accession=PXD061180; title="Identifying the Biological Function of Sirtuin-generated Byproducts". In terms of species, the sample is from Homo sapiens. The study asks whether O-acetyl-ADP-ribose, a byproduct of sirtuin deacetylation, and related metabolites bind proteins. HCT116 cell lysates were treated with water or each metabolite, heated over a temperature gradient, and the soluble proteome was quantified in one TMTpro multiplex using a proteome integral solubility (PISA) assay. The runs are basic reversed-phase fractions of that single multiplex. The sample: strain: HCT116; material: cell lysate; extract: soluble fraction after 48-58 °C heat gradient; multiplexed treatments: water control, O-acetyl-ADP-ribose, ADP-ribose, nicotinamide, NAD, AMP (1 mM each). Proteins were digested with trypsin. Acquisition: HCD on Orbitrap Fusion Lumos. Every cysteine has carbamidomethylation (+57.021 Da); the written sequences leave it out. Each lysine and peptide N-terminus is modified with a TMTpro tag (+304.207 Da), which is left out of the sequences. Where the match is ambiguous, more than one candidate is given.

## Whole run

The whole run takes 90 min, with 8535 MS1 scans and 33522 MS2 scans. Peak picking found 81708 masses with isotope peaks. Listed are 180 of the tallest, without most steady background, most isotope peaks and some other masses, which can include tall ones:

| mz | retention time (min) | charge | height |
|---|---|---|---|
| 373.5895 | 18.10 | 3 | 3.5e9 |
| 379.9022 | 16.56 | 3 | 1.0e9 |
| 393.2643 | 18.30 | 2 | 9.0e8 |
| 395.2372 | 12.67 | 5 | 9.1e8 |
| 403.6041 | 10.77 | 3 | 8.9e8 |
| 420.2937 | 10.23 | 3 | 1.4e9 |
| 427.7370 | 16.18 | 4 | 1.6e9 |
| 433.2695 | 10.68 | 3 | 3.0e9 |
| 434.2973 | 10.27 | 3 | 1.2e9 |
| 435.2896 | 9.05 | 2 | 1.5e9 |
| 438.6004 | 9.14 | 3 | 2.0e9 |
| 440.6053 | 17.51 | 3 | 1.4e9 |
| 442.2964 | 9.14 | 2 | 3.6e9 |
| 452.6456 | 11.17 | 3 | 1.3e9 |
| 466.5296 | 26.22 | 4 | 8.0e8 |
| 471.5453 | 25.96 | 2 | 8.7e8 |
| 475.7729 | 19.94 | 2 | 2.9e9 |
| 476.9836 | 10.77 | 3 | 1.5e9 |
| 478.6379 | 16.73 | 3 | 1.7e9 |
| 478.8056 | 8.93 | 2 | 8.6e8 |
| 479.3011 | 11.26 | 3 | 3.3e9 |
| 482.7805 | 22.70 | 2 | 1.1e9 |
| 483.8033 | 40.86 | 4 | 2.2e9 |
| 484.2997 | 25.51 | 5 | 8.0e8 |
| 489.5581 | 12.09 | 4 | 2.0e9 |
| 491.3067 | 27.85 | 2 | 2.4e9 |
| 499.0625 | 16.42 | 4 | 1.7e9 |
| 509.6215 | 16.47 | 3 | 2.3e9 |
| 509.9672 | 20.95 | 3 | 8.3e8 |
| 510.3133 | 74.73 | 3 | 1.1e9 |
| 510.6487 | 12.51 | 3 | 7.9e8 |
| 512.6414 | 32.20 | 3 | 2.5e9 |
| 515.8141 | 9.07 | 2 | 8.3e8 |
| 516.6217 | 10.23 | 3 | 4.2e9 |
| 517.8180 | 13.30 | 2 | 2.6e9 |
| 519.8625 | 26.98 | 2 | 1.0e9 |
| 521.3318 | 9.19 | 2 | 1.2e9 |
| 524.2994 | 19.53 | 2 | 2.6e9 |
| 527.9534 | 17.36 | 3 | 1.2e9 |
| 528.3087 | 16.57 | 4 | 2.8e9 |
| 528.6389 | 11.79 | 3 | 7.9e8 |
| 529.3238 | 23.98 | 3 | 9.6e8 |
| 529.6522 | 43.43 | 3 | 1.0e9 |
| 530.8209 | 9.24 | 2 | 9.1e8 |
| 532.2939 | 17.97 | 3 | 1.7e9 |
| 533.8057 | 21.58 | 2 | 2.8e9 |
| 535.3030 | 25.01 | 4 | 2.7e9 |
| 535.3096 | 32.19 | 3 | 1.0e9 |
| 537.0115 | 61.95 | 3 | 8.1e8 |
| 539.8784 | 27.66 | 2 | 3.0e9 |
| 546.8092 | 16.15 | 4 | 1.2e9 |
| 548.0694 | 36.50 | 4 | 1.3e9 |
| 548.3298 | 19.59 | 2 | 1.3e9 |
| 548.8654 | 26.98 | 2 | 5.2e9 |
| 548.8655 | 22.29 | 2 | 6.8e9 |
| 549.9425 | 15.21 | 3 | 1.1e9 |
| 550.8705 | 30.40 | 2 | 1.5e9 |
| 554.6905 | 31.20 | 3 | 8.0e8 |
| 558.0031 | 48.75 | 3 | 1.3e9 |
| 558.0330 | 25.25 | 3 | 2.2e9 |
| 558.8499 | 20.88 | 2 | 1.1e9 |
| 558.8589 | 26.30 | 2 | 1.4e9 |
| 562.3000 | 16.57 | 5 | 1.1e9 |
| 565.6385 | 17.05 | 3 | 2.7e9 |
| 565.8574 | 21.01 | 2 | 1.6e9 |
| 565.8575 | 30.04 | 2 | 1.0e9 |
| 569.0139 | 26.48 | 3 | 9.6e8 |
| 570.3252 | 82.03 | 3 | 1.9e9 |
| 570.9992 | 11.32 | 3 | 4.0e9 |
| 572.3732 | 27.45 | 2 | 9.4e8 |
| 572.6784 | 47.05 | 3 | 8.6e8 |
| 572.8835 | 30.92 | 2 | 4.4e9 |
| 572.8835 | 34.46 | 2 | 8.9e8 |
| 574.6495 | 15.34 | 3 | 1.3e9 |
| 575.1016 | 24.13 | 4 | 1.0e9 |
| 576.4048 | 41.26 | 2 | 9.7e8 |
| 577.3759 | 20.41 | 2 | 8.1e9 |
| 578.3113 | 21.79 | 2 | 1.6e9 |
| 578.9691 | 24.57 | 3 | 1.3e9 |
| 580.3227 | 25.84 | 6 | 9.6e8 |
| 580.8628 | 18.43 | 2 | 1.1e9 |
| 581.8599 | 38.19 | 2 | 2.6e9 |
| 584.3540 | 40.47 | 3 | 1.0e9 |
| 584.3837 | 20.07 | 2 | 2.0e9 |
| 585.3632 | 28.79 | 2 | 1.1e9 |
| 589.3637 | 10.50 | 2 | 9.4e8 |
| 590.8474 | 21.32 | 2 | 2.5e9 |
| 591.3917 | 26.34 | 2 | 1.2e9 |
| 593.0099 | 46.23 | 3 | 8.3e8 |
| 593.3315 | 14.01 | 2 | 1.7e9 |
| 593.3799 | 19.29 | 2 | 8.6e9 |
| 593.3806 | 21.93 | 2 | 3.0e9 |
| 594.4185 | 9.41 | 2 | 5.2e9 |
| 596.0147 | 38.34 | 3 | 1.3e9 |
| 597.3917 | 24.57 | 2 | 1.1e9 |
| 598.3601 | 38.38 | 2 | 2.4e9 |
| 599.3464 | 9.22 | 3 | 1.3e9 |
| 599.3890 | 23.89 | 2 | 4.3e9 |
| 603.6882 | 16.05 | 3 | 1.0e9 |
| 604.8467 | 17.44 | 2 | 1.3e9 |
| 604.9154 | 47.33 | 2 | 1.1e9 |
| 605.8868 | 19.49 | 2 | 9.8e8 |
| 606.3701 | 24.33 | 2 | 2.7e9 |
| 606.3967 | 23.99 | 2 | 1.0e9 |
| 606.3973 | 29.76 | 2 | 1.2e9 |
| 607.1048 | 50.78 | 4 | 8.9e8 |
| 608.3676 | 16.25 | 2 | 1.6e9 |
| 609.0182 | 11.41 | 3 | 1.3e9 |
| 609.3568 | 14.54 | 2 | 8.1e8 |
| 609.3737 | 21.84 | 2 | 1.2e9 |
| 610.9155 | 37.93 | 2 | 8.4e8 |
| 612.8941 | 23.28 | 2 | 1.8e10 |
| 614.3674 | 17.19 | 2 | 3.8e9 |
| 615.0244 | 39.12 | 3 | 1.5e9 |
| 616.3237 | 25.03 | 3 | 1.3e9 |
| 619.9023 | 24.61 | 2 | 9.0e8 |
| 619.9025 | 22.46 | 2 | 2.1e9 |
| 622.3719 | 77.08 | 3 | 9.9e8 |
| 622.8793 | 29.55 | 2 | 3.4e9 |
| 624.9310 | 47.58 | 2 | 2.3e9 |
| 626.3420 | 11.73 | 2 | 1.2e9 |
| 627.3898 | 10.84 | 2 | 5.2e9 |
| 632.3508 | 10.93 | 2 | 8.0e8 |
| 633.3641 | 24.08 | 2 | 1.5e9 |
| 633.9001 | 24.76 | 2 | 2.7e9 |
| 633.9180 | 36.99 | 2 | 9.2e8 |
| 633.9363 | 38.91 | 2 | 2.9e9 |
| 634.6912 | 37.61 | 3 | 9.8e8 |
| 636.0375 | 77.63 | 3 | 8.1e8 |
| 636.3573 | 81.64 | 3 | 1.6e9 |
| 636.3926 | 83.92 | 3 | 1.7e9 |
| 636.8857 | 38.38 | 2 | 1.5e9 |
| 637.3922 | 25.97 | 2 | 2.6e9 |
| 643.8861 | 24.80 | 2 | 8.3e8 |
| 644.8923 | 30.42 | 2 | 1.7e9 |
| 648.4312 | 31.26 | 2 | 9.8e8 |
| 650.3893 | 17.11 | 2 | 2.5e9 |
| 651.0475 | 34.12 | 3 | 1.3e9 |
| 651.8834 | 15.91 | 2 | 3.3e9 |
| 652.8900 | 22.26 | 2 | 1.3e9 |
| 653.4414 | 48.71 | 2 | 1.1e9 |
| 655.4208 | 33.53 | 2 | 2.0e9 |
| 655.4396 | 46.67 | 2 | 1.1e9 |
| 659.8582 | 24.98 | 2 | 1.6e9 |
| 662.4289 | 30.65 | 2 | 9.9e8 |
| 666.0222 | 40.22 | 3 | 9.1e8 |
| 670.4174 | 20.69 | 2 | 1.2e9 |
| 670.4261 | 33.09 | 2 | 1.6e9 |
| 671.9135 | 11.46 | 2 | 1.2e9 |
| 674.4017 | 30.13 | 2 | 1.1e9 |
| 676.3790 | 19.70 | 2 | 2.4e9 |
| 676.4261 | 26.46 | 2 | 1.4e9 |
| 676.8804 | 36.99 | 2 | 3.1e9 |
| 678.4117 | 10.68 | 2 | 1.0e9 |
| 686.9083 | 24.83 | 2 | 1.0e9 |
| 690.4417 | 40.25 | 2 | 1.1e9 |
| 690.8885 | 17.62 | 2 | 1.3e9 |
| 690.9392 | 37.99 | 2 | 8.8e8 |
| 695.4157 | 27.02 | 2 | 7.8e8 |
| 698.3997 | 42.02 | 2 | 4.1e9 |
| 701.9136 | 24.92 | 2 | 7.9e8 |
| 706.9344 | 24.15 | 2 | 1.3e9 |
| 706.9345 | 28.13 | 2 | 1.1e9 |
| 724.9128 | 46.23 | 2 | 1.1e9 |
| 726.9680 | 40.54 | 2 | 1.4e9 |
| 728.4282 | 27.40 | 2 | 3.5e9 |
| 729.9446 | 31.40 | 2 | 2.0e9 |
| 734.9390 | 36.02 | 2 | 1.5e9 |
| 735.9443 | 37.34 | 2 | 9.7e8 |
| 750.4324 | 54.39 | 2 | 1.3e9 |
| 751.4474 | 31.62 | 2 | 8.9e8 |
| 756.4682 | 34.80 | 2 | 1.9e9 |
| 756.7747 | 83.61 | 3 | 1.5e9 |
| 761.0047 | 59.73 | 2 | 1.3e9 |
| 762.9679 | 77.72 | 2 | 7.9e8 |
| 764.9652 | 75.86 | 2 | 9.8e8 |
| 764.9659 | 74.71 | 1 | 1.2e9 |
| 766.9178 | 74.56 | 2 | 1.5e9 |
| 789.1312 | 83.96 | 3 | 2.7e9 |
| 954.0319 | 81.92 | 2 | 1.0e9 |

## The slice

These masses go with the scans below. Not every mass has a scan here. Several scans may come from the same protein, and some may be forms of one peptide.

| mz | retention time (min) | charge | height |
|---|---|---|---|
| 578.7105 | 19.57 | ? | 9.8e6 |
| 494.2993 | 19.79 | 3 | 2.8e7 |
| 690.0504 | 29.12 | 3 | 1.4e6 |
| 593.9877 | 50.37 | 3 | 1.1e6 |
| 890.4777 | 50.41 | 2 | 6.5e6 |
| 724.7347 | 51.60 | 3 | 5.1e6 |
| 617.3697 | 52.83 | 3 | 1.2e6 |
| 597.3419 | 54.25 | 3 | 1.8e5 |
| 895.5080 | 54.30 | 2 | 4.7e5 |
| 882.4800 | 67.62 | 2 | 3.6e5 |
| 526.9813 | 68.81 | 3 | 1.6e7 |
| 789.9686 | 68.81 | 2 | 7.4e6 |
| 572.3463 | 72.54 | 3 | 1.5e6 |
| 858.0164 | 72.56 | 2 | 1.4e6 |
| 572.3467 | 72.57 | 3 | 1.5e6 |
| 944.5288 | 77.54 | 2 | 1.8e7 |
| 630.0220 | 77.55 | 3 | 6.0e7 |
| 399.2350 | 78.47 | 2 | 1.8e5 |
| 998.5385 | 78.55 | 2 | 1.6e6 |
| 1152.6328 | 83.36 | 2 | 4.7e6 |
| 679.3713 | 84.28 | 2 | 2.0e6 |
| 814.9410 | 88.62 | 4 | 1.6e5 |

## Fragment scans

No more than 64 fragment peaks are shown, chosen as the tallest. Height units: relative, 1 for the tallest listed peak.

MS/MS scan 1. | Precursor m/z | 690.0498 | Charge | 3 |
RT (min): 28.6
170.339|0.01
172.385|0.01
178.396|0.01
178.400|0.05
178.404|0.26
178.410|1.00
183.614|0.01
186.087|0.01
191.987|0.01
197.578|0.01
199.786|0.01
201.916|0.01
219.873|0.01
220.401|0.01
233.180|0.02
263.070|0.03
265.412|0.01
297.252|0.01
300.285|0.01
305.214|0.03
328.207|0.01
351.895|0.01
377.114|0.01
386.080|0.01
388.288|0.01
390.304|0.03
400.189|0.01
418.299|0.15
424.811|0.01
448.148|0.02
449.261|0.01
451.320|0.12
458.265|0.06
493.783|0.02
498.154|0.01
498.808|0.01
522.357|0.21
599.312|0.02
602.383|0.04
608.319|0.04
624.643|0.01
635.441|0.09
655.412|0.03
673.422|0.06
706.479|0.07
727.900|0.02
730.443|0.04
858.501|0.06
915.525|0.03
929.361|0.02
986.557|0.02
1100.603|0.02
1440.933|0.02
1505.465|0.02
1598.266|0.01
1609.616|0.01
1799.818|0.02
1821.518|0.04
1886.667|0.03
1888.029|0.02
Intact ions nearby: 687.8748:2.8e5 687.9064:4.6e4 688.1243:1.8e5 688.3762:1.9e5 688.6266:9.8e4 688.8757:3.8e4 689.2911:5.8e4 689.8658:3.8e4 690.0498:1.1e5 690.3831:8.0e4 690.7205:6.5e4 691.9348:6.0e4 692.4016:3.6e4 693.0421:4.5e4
Fragment annotation: 522.357 (y2+) | 418.299 (b1+) | 451.320 (y1+) | 635.441 (y3+) | 706.479 (y4+) | 858.501 (b6+) | 673.422 (b4+) | 602.383 (b3+) | 730.443 (b5+) | 915.525 (b7+) | 390.304 (a1+) | 655.412 (b4-H2O+) | 305.214 (whole tag) | 448.148 (int ANDM[Oxidation]) | 986.557 (b8+) | 1100.603 (b9+) | 377.114 (int NDM[Oxidation])
Match: LPSAGQGANDM[Oxidation]ALAK, secure, 99%
Source protein: Cytospin-A (SPECC1L, Q69YQ0)

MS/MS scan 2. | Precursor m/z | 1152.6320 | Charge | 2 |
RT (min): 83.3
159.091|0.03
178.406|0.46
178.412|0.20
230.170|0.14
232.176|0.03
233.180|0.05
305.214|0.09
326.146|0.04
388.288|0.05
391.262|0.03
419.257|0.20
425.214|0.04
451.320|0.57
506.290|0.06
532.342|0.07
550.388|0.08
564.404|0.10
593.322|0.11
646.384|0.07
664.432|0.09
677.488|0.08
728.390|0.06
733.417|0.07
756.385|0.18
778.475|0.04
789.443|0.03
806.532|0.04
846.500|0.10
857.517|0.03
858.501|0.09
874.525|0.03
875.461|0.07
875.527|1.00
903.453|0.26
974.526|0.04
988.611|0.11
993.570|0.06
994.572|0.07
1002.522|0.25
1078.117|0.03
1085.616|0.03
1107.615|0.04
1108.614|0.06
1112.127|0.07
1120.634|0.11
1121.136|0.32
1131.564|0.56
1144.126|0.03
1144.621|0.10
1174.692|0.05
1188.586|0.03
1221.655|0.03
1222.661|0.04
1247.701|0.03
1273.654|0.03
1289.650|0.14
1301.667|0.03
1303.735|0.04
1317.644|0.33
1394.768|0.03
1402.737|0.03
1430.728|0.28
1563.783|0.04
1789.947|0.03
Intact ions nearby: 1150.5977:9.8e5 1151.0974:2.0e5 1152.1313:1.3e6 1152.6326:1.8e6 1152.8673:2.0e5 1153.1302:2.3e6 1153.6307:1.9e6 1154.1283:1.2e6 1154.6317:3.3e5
Fragment annotation: 451.320 (y1+) | 419.257 (b1+) | 564.404 (y2+) | 846.500 (b5+) | 305.214 (whole tag) | 677.488 (y3+) | 646.384 (b3+) | 994.572 (b6+ isotope) | 733.417 (b4+) | 532.342 (b2+) | 1108.614 (b7+ isotope) | 993.570 (b6+) | 1222.661 (b8+ isotope) | 806.532 (y4+) | 1107.615 (b7+) | 391.262 (a1+) | 1221.655 (b8+)
Match: NLNSLFNNM[Oxidation]EELIK isolated at M+1, secure, 99%
Source protein: Kinesin-like protein KIF11 (KIF11, P52732)

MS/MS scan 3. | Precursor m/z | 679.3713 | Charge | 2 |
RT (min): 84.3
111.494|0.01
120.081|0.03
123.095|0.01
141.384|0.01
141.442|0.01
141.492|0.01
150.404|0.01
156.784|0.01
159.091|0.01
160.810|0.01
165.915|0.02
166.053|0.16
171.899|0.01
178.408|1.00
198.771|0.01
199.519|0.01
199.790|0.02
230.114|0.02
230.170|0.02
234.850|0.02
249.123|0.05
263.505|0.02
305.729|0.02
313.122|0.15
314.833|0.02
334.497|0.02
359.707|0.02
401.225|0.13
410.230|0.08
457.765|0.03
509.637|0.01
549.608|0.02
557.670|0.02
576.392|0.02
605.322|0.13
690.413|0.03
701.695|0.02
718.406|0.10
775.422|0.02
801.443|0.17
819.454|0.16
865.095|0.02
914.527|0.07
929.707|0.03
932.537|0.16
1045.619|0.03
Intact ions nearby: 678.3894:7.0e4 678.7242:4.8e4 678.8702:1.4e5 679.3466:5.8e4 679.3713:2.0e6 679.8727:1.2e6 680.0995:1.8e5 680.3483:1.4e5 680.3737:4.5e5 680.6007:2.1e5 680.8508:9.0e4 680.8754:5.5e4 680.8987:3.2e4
Fragment annotation: 801.443 (b5-H2O+) | 166.053 (y1+) | 819.454 (b5+) | 932.537 (b6+) | 313.122 (y2+) | 605.322 (b3+) | 718.406 (b4+) | 914.527 (b6-H2O+) | 249.123 (y2-CH4SO+) | 120.081 (imm(F)) | 1045.619 (b7+) | 690.413 (a4+)
Match: GNEITLLFM[Oxidation], secure, 99%
Source protein: Discoidin, CUB and LCCL domain-containing protein 2 (DCBLD2, Q96PD2)

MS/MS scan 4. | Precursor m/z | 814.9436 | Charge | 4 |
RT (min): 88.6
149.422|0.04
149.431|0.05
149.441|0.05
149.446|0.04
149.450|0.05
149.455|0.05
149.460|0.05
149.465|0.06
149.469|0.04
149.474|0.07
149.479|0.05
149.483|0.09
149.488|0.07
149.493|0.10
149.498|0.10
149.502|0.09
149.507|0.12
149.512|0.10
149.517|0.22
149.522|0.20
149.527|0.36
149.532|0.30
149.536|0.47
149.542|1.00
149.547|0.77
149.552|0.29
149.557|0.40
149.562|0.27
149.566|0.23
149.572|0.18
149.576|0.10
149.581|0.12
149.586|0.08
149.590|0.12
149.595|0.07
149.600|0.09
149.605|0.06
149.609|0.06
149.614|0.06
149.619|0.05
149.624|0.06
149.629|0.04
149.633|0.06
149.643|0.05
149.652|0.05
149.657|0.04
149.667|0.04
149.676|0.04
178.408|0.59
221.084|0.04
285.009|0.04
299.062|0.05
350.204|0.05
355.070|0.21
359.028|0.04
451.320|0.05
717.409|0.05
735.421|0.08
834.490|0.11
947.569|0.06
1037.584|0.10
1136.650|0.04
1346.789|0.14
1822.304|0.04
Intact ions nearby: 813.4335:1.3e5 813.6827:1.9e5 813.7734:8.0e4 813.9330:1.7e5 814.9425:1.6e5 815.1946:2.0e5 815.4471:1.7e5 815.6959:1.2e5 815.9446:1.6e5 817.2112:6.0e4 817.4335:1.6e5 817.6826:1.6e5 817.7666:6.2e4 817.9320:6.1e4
Fragment annotation: 1346.789 (y13+) | 834.490 (b5+) | 1037.584 (y10+) | 735.421 (b4+) | 947.569 (b6+) | 717.409 (b4-H2O+) | 1136.650 (y11+)
Match: EVTTVLQADSAEYAQPLVGGIVGTLHQR, uncertain, 60%
Source protein: Discoidin, CUB and LCCL domain-containing protein 2 (DCBLD2, Q96PD2), if the peptide is right

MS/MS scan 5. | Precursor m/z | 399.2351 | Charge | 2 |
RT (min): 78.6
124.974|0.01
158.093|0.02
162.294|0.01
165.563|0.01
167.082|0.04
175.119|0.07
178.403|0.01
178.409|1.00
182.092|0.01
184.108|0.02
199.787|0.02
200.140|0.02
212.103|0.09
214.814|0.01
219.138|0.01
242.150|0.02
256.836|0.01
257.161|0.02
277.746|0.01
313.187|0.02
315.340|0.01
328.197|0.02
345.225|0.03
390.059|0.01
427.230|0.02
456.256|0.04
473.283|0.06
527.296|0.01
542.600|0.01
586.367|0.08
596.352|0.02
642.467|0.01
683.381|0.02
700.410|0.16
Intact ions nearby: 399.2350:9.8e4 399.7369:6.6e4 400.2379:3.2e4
Fragment annotation: none made
Match: no confident match

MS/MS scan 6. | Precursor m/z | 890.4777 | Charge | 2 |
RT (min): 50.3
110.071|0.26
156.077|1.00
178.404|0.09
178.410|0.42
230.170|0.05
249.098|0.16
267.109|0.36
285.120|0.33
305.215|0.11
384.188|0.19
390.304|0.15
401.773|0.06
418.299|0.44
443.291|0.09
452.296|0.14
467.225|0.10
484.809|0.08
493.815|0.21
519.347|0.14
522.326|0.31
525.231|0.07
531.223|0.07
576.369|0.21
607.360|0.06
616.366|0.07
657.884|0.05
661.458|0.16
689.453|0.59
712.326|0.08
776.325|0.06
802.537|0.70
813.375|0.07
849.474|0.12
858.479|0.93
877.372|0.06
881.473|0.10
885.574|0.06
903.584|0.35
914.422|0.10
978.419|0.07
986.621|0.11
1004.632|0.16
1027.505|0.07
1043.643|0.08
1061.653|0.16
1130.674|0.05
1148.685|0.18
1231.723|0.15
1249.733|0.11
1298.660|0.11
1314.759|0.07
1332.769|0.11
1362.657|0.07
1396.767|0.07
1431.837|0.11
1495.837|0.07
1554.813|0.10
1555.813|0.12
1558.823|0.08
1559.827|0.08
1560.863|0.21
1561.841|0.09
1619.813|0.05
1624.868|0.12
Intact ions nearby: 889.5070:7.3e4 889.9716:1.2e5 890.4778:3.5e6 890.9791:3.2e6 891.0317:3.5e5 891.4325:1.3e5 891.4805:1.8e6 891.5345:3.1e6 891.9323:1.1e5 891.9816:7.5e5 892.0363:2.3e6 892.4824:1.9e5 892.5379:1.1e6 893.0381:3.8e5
Fragment annotation: 156.077 (y1+) | 858.479 (prec-CH4SO++) | 802.537 (b5+) | 689.453 (b4+) | 418.299 (b1+) | 267.109 (y2-H2O+) | 903.584 (b6+) | 285.120 (y2+) | 110.071 (imm(H)) | 576.369 (b3+) | 384.188 (y3+) | 1148.685 (b9+) | 1004.632 (b7+) | 661.458 (a4+) | 1061.653 (b8+) | 1231.723 (b10-H2O+) | 390.304 (a1+) | 519.347 (b2+) | 1624.868 (b13+) | 1298.660 (y13-CH4SO+) | 1249.733 (b10+) | 1431.837 (b12-CH4SO+) | 986.621 (b7-H2O+) | 1332.769 (b11-CH4SO+) | 305.215 (whole tag) | 914.422 (y9-CH4SO+) | 881.473 (prec-H2O++) | 467.225 (y4-CH4SO+) | 1043.643 (b8-H2O+) | 712.326 (y7-CH4SO+) | 1396.767 (b11+) | 978.419 (y9+) | 1495.837 (b12+) | 531.223 (y4+) | 813.375 (y8-CH4SO+) | 1362.657 (y13+) | 1027.505 (y10-CH4SO+) | 885.574 (b6-H2O+) | 776.325 (y7+) | 877.372 (y8+) | 1130.674 (b9-H2O+)
Match: ITGIITTGSTM[Oxidation]VEH, secure, 99%
Source protein: Discoidin, CUB and LCCL domain-containing protein 2 (DCBLD2, Q96PD2)

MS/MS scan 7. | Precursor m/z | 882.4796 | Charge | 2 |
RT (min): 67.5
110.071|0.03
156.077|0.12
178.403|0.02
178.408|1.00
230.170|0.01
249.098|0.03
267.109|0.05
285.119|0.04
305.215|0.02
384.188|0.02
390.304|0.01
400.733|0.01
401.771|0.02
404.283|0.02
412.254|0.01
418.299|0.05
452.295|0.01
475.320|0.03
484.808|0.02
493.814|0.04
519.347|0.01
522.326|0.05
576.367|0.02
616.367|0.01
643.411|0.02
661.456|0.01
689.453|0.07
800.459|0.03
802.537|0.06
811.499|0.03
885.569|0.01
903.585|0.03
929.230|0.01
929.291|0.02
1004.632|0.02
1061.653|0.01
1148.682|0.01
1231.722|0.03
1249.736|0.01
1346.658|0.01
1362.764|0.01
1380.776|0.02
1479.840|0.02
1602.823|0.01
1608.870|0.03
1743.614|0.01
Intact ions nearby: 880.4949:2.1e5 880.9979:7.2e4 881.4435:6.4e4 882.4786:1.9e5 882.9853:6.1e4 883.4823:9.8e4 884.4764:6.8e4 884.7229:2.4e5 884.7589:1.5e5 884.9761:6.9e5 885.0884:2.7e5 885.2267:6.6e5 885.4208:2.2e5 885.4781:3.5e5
Compared with scan 6, the neutral mass is about 16.00 Da lighter. Recurring here: that scan's b6+, b7+, b8+, b9+, b10+, y1+, y2+ and y3+. Moved by the same mass: that scan's b11+ to 1380.776, b12+ to 1479.840, b13+ to 1608.870, y13+ to 1346.658.
Fragment annotation: 156.077 (y1+) | 689.453 (b4+) | 802.537 (b5+) | 267.109 (y2-H2O+) | 418.299 (b1+) | 285.119 (y2+) | 903.585 (b6+) | 110.071 (imm(H)) | 1231.722 (b10-H2O+) | 1608.870 (b13+) | 1380.776 (b11+) | 305.215 (whole tag) | 576.367 (b3+) | 1004.632 (b7+) | 1479.840 (b12+) | 384.188 (y3+) | 519.347 (b2+) | 1061.653 (b8+) | 390.304 (a1+) | 1362.764 (b11-H2O+) | 1148.682 (b9+) | 1346.658 (y13+) | 661.456 (a4+) | 1249.736 (b10+) | 885.569 (b6-H2O+)
Match: ITGIITTGSTMVEH, secure, 99%
Source protein: Discoidin, CUB and LCCL domain-containing protein 2 (DCBLD2, Q96PD2)

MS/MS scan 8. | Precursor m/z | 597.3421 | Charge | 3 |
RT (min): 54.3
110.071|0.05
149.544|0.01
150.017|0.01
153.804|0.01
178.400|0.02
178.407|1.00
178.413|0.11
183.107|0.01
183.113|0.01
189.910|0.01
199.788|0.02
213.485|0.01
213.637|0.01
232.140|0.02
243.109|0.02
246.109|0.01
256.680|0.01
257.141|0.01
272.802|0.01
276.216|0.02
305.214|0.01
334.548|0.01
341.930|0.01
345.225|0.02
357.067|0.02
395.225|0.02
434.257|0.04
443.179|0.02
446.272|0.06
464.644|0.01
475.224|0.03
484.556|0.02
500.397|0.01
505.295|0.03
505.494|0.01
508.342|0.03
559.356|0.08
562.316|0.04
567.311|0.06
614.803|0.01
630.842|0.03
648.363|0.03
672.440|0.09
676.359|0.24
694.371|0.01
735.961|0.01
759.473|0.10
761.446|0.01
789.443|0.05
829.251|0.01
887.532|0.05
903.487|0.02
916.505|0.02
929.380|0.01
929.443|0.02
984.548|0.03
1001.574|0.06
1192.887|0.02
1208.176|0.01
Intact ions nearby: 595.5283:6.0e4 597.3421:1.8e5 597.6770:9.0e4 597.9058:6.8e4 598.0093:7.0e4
Fragment annotation: 676.359 (b4+) | 759.473 (y7+) | 672.440 (y6+) | 559.356 (y5+) | 1001.574 (y9+) | 446.272 (y4+) | 887.532 (y8+) | 789.443 (b5+) | 562.316 (b3+) | 434.257 (b1+) | 505.295 (b2+) | 984.548 (y9-NH3+) | 648.363 (a4+) | 232.140 (y2+) | 903.487 (b6+) | 345.225 (y3+) | 243.109 (int AGN) | 305.214 (whole tag) | 761.446 (a5+)
Match: EAGNINQSLLTLGR, secure, 99%
Source protein: Kinesin-like protein KIF11 (KIF11, P52732)

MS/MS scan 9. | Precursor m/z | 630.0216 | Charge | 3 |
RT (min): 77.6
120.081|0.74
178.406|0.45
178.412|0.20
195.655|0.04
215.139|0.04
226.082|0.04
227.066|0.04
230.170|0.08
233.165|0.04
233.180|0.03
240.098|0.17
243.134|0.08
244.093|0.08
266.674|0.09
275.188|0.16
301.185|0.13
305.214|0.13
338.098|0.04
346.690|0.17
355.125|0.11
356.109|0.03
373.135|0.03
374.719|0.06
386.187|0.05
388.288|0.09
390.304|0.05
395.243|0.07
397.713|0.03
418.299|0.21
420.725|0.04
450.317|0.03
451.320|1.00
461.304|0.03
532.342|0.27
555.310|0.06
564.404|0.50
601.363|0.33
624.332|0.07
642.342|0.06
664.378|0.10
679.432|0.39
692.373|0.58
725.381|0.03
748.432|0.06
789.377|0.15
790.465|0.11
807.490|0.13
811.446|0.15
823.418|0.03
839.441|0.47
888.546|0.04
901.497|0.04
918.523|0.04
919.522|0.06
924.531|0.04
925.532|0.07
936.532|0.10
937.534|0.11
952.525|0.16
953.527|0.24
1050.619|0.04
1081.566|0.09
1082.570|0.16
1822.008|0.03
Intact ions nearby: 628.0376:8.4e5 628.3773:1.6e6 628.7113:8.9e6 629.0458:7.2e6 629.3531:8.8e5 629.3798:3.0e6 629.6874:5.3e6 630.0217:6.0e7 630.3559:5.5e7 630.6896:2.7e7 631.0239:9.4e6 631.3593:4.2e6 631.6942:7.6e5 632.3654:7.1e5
Fragment annotation: 451.320 (y1+) | 120.081 (imm(F)) | 692.373 (b3+) | 564.404 (y2+) | 839.441 (b4+) | 679.432 (y3+) | 532.342 (b2+) | 418.299 (b1+) | 952.525 (b5+) | 811.446 (a4+) | 807.490 (y4+) | 305.214 (whole tag) | 937.534 (y5+ isotope) | 790.465 (y4-NH3+) | 355.125 (int EQD-H2O) | 936.532 (y5+) | 664.378 (a3+) | 1081.566 (b6+) | 244.093 (int QD) | 243.134 (int LE) | 395.243 (y4-H2O++) | 390.304 (a1+) | 924.531 (a5+) | 215.139 (int LE-CO) | 918.523 (y5-H2O+) | 373.135 (int EQD)
Match: LNCFLEQDLK, secure, 99%
Source protein: Kinesin-like protein KIF11 (KIF11, P52732)

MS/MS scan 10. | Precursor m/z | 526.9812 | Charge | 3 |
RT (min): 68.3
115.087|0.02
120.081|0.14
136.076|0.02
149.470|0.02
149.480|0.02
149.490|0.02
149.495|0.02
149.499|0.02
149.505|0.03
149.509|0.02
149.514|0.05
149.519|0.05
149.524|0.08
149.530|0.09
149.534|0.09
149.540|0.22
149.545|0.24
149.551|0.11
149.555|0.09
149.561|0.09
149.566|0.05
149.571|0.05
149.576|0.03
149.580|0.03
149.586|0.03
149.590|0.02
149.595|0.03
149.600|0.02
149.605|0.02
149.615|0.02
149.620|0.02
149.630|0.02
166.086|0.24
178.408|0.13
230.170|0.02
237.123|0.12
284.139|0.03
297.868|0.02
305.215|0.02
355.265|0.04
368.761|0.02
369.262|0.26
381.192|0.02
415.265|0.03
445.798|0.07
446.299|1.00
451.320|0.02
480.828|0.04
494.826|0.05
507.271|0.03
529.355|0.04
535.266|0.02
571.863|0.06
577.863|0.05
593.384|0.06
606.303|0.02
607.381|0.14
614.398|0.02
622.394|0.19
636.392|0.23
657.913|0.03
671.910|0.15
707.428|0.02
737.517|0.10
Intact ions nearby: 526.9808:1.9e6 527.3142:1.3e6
Fragment annotation: 446.299 (b3++) | 369.262 (b1++) | 166.086 (y1+) | 636.392 (b6++) | 671.910 (b7++) | 120.081 (imm(F)) | 237.123 (y2+) | 737.517 (b1+) | 494.826 (b4++) | 284.139 (int PW) | 381.192 (int PPW) | 606.303 (int PGPPWA) | 535.266 (int PGPPW) | 707.428 (b8++) | 305.215 (whole tag)
Match: KPGPPWAAF, secure, 98%
Source protein: Discoidin, CUB and LCCL domain-containing protein 2 (DCBLD2, Q96PD2)

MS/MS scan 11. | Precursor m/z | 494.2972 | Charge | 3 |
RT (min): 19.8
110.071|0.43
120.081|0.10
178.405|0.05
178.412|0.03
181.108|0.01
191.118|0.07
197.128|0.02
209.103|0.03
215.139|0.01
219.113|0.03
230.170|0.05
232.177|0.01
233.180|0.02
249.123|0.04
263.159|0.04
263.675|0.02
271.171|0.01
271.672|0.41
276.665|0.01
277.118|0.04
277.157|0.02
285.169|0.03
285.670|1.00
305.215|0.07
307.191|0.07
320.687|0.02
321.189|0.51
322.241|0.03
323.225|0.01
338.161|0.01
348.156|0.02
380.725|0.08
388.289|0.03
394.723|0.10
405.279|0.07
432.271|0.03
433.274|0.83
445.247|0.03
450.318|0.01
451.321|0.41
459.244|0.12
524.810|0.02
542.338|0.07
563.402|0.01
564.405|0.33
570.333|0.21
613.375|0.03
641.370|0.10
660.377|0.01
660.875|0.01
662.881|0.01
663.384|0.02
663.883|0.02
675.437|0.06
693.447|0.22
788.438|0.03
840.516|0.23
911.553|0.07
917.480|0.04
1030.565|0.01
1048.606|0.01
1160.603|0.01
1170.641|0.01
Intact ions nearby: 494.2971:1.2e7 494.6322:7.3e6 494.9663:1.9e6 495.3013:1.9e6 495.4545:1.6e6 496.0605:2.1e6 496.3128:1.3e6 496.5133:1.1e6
Fragment annotation: 285.670 (b2++) | 433.274 (b1+) | 321.189 (b3++) | 110.071 (imm(H)) | 451.321 (y1+) | 564.405 (y2+) | 840.516 (y4+) | 693.447 (y3+) | 570.333 (b2+) | 459.244 (b5++) | 394.723 (b4++) | 641.370 (b3+) | 120.081 (imm(F)) | 191.118 (int AF-CO) | 542.338 (a2+) | 405.279 (a1+) | 305.215 (whole tag) | 911.553 (y5+) | 675.437 (y3-H2O+) | 277.118 (int FE) | 917.480 (b5+) | 249.123 (int FE-CO) | 219.113 (int AF) | 209.103 (int HA) | 788.438 (b4+) | 613.375 (a3+) | 524.810 (y6++) | 277.157 (b2-NH3++) | 348.156 (int AFE) | 276.665 (b2-H2O++) | 181.108 (int HA-CO) | 1030.565 (b6+) | 1048.606 (y6+)
Match: QHAFELK, secure, 99%
Source protein: AP-4 complex subunit epsilon-1 (AP4E1, Q9UPM8)

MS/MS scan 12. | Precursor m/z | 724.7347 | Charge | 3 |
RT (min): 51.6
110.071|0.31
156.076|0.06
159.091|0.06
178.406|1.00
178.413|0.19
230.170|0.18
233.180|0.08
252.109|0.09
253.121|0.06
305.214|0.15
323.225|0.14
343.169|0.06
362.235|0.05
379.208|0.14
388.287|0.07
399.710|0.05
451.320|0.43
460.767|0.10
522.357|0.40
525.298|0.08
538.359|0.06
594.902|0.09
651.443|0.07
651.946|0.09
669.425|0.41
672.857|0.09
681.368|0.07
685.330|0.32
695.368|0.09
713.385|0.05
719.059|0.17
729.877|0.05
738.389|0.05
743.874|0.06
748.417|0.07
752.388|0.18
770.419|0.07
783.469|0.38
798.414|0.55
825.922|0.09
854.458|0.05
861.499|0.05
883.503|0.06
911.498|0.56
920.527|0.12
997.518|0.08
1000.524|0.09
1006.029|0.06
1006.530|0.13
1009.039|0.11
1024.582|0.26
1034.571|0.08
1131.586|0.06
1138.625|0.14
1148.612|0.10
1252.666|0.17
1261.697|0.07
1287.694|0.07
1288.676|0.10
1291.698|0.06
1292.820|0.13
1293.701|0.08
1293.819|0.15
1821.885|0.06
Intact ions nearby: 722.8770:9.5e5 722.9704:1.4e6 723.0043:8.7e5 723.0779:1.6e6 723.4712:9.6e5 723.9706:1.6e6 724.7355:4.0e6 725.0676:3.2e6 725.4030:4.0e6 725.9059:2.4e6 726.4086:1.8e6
Fragment annotation: 911.498 (b5+) | 798.414 (b4+) | 451.320 (y1+) | 669.425 (y3+) | 522.357 (y2+) | 783.469 (y4+) | 685.330 (b3+) | 110.071 (imm(H)) | 1024.582 (b6+) | 752.388 (b10++) | 1252.666 (b8+) | 719.059 (prec-NH3+++) | 305.214 (whole tag) | 1138.625 (b7+) | 920.527 (y5+) | 1148.612 (y7+) | 460.767 (y5++) | 252.109 (int NH) | 825.922 (b11++) | 695.368 (b9++) | 1034.571 (y6+) | 525.298 (b2+) | 770.419 (a4+) | 1261.697 (y8+) | 743.874 (b10-NH3++) | 883.503 (a5+) | 1131.586 (y7-NH3+) | 362.235 (b1+)
Match: GYCLIINNHNFAK, secure, 99%
Source protein: Caspase-8 (CASP8, Q14790)

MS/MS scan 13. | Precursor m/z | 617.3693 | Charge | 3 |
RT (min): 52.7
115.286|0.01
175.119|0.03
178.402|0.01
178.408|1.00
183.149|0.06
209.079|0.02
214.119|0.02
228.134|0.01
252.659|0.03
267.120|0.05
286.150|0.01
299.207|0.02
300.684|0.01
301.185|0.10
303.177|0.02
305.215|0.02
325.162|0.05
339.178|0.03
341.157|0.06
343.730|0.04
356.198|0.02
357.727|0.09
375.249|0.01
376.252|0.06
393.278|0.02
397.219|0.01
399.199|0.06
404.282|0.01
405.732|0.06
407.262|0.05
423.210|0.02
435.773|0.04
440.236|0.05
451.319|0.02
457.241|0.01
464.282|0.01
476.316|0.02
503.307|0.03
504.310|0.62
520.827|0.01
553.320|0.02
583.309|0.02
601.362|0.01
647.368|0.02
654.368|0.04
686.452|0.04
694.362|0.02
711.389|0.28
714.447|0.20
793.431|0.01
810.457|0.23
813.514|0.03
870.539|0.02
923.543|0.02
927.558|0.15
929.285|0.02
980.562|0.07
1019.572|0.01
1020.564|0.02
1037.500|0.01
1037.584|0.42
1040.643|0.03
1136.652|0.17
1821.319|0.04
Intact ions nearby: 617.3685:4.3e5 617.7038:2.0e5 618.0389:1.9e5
Fragment annotation: 504.310 (b2+) | 1037.584 (y10+) | 711.389 (y6+) | 810.457 (y7+) | 714.447 (b4+) | 1136.652 (y11+) | 927.558 (b7+) | 980.562 (y9+) | 376.252 (b1+) | 405.732 (y7++) | 440.236 (y3+) | 654.368 (y5+) | 686.452 (a4+) | 1040.643 (b8+) | 813.514 (b5+) | 175.119 (y1+) | 694.362 (y6-NH3+) | 356.198 (y6++) | 303.177 (y2+) | 923.543 (y8+) | 553.320 (y4+) | 423.210 (y3-NH3+) | 476.316 (a2+) | 214.119 (int VGG) | 870.539 (b6+) | 1020.564 (y10-NH3+) | 305.215 (whole tag) | 601.362 (b3+) | 1019.572 (y10-H2O+) | 793.431 (y7-NH3+) | 286.150 (y2-NH3+) | 228.134 (int GGI) | 397.219 (y7-NH3++)
Match: AQPLVGGIVGTLHQR, secure, 99%
Source protein: Discoidin, CUB and LCCL domain-containing protein 2 (DCBLD2, Q96PD2)

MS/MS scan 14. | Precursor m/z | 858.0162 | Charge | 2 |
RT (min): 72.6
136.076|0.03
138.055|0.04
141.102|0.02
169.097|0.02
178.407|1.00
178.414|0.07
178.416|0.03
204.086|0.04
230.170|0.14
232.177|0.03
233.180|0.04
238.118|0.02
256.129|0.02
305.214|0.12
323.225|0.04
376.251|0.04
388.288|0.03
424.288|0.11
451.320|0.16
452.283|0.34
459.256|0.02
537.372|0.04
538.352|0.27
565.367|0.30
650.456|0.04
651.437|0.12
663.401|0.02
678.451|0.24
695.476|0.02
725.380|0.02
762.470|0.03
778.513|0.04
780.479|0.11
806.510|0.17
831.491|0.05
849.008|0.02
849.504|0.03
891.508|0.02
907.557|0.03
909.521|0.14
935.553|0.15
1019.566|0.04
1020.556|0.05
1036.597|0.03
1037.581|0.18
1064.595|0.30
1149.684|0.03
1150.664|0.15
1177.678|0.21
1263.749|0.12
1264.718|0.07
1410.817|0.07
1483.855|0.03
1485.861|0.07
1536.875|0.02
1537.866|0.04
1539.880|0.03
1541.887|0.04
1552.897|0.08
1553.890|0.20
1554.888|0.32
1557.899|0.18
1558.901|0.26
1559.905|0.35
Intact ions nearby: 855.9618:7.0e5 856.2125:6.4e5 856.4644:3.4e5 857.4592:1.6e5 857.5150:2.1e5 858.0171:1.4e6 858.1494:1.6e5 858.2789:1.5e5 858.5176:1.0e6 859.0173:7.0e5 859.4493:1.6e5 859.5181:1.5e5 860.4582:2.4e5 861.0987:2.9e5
Fragment annotation: 452.283 (b1+) | 565.367 (b2+) | 1064.595 (b6+) | 538.352 (y2+) | 678.451 (b3+) | 1177.678 (b7+) | 1037.581 (y6+) | 806.510 (b4+) | 451.320 (y1+) | 1150.664 (y7+) | 935.553 (b5+) | 909.521 (y5+) | 1263.749 (y8+) | 651.437 (y3+) | 305.214 (whole tag) | 780.479 (y4+) | 424.288 (a1+) | 1264.718 (b8+) | 1020.556 (y6-NH3+) | 778.513 (a4+) | 1019.566 (y6-H2O+) | 537.372 (a2+) | 650.456 (a3+) | 849.504 (prec-NH3++) | 1036.597 (a6+) | 1149.684 (a7+) | 907.557 (a5+) | 762.470 (y4-H2O+) | 891.508 (y5-H2O+) | 849.008 (prec-H2O++)
Match: FLLQEEISK, secure, 99%
Source protein: Caspase-8 (CASP8, Q14790)

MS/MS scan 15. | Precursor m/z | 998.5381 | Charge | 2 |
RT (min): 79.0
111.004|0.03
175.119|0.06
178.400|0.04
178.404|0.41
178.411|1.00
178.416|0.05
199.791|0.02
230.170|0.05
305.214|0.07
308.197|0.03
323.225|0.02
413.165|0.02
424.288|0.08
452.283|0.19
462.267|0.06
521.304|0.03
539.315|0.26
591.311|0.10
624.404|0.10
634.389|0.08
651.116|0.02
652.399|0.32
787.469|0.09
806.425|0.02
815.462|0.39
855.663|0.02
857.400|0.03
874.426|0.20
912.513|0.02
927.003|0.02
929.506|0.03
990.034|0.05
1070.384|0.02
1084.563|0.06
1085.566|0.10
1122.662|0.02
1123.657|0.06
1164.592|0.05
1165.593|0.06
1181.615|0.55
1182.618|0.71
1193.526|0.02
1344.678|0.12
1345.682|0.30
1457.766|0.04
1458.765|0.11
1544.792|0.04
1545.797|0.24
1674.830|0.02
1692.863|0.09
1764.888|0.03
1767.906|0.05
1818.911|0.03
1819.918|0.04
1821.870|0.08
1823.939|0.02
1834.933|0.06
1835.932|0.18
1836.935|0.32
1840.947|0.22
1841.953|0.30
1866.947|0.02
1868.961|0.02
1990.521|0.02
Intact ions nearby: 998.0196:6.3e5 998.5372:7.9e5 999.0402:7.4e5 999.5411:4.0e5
Fragment annotation: 1182.618 (y11+ isotope) | 1181.615 (y11+) | 815.462 (b4+) | 652.399 (b3+) | 539.315 (b2+) | 874.426 (y8+) | 452.283 (b1+) | 1344.678 (y12+) | 591.311 (y5+) | 624.404 (a3+) | 787.469 (a4+) | 424.288 (a1+) | 634.389 (b3-H2O+) | 305.214 (whole tag) | 1084.563 (y10+) | 462.267 (y4+) | 175.119 (y1+) | 1165.593 (y11-NH3+ isotope) | 990.034 (prec-NH3++) | 1164.592 (y11-NH3+) | 1544.792 (y14+) | 1457.766 (y13+) | 857.400 (y8-NH3+) | 521.304 (b2-H2O+) | 308.197 (int PPI) | 1122.662 (b7+) | 413.165 (int PGEE) | 912.513 (b5+)
Match: FSIYPPIPGEESSLR, secure, 99%
Source protein: Small ribosomal subunit protein uS11m (MRPS11, P82912)

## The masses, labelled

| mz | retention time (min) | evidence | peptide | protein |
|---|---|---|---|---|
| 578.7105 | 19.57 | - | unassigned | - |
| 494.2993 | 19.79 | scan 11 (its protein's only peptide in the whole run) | QHAFELK | AP4E1 (rests on one peptide) |
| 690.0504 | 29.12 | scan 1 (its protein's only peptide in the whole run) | LPSAGQGANDM[Oxidation]ALAK | SPECC1L (rests on one peptide) |
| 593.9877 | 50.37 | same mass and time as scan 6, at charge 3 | ITGIITTGSTM[Oxidation]VEH | DCBLD2 |
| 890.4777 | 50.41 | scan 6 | ITGIITTGSTM[Oxidation]VEH | DCBLD2 |
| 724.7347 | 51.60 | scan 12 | GYCLIINNHNFAK | CASP8 |
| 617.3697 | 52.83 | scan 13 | AQPLVGGIVGTLHQR | DCBLD2 |
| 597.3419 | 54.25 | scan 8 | EAGNINQSLLTLGR | KIF11 |
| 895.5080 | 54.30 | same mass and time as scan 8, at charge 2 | EAGNINQSLLTLGR | KIF11 |
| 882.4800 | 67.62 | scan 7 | ITGIITTGSTMVEH | DCBLD2 |
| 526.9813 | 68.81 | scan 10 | KPGPPWAAF | DCBLD2 |
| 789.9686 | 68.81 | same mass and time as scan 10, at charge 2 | KPGPPWAAF | DCBLD2 |
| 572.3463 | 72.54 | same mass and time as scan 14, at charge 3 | FLLQEEISK | CASP8 |
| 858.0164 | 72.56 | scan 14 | FLLQEEISK | CASP8 |
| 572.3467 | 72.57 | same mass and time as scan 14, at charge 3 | FLLQEEISK | CASP8 |
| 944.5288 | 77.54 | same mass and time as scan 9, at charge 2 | LNCFLEQDLK | KIF11 |
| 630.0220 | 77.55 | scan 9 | LNCFLEQDLK | KIF11 |
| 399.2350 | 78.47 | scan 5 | unassigned | - |
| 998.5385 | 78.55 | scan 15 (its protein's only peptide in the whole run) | FSIYPPIPGEESSLR | MRPS11 (rests on one peptide) |
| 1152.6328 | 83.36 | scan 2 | NLNSLFNNM[Oxidation]EELIK isolated at M+1 | KIF11 |
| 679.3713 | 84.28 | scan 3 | GNEITLLFM[Oxidation] | DCBLD2 |
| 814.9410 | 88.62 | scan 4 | EVTTVLQADSAEYAQPLVGGIVGTLHQR (uncertain) | DCBLD2, if the peptide is right |

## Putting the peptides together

- Scans 2, 8 and 9: 3 peptides of Kinesin-like protein KIF11 (KIF11, P52732). These scans cover residues 284-297, 537-550 and 909-918 of its 1056 residues.
- Scans 3, 6, 7, 10 and 13: 4 peptides of Discoidin, CUB and LCCL domain-containing protein 2 (DCBLD2, Q96PD2). These scans cover residues 162-170, 335-343, 361-374 and 622-636 of its 775 residues. Scan 4 may belong here too.
- Scans 12 and 14: 2 peptides of Caspase-8 (CASP8, Q14790). These scans cover residues 122-130 and 234-246 of its 479 residues.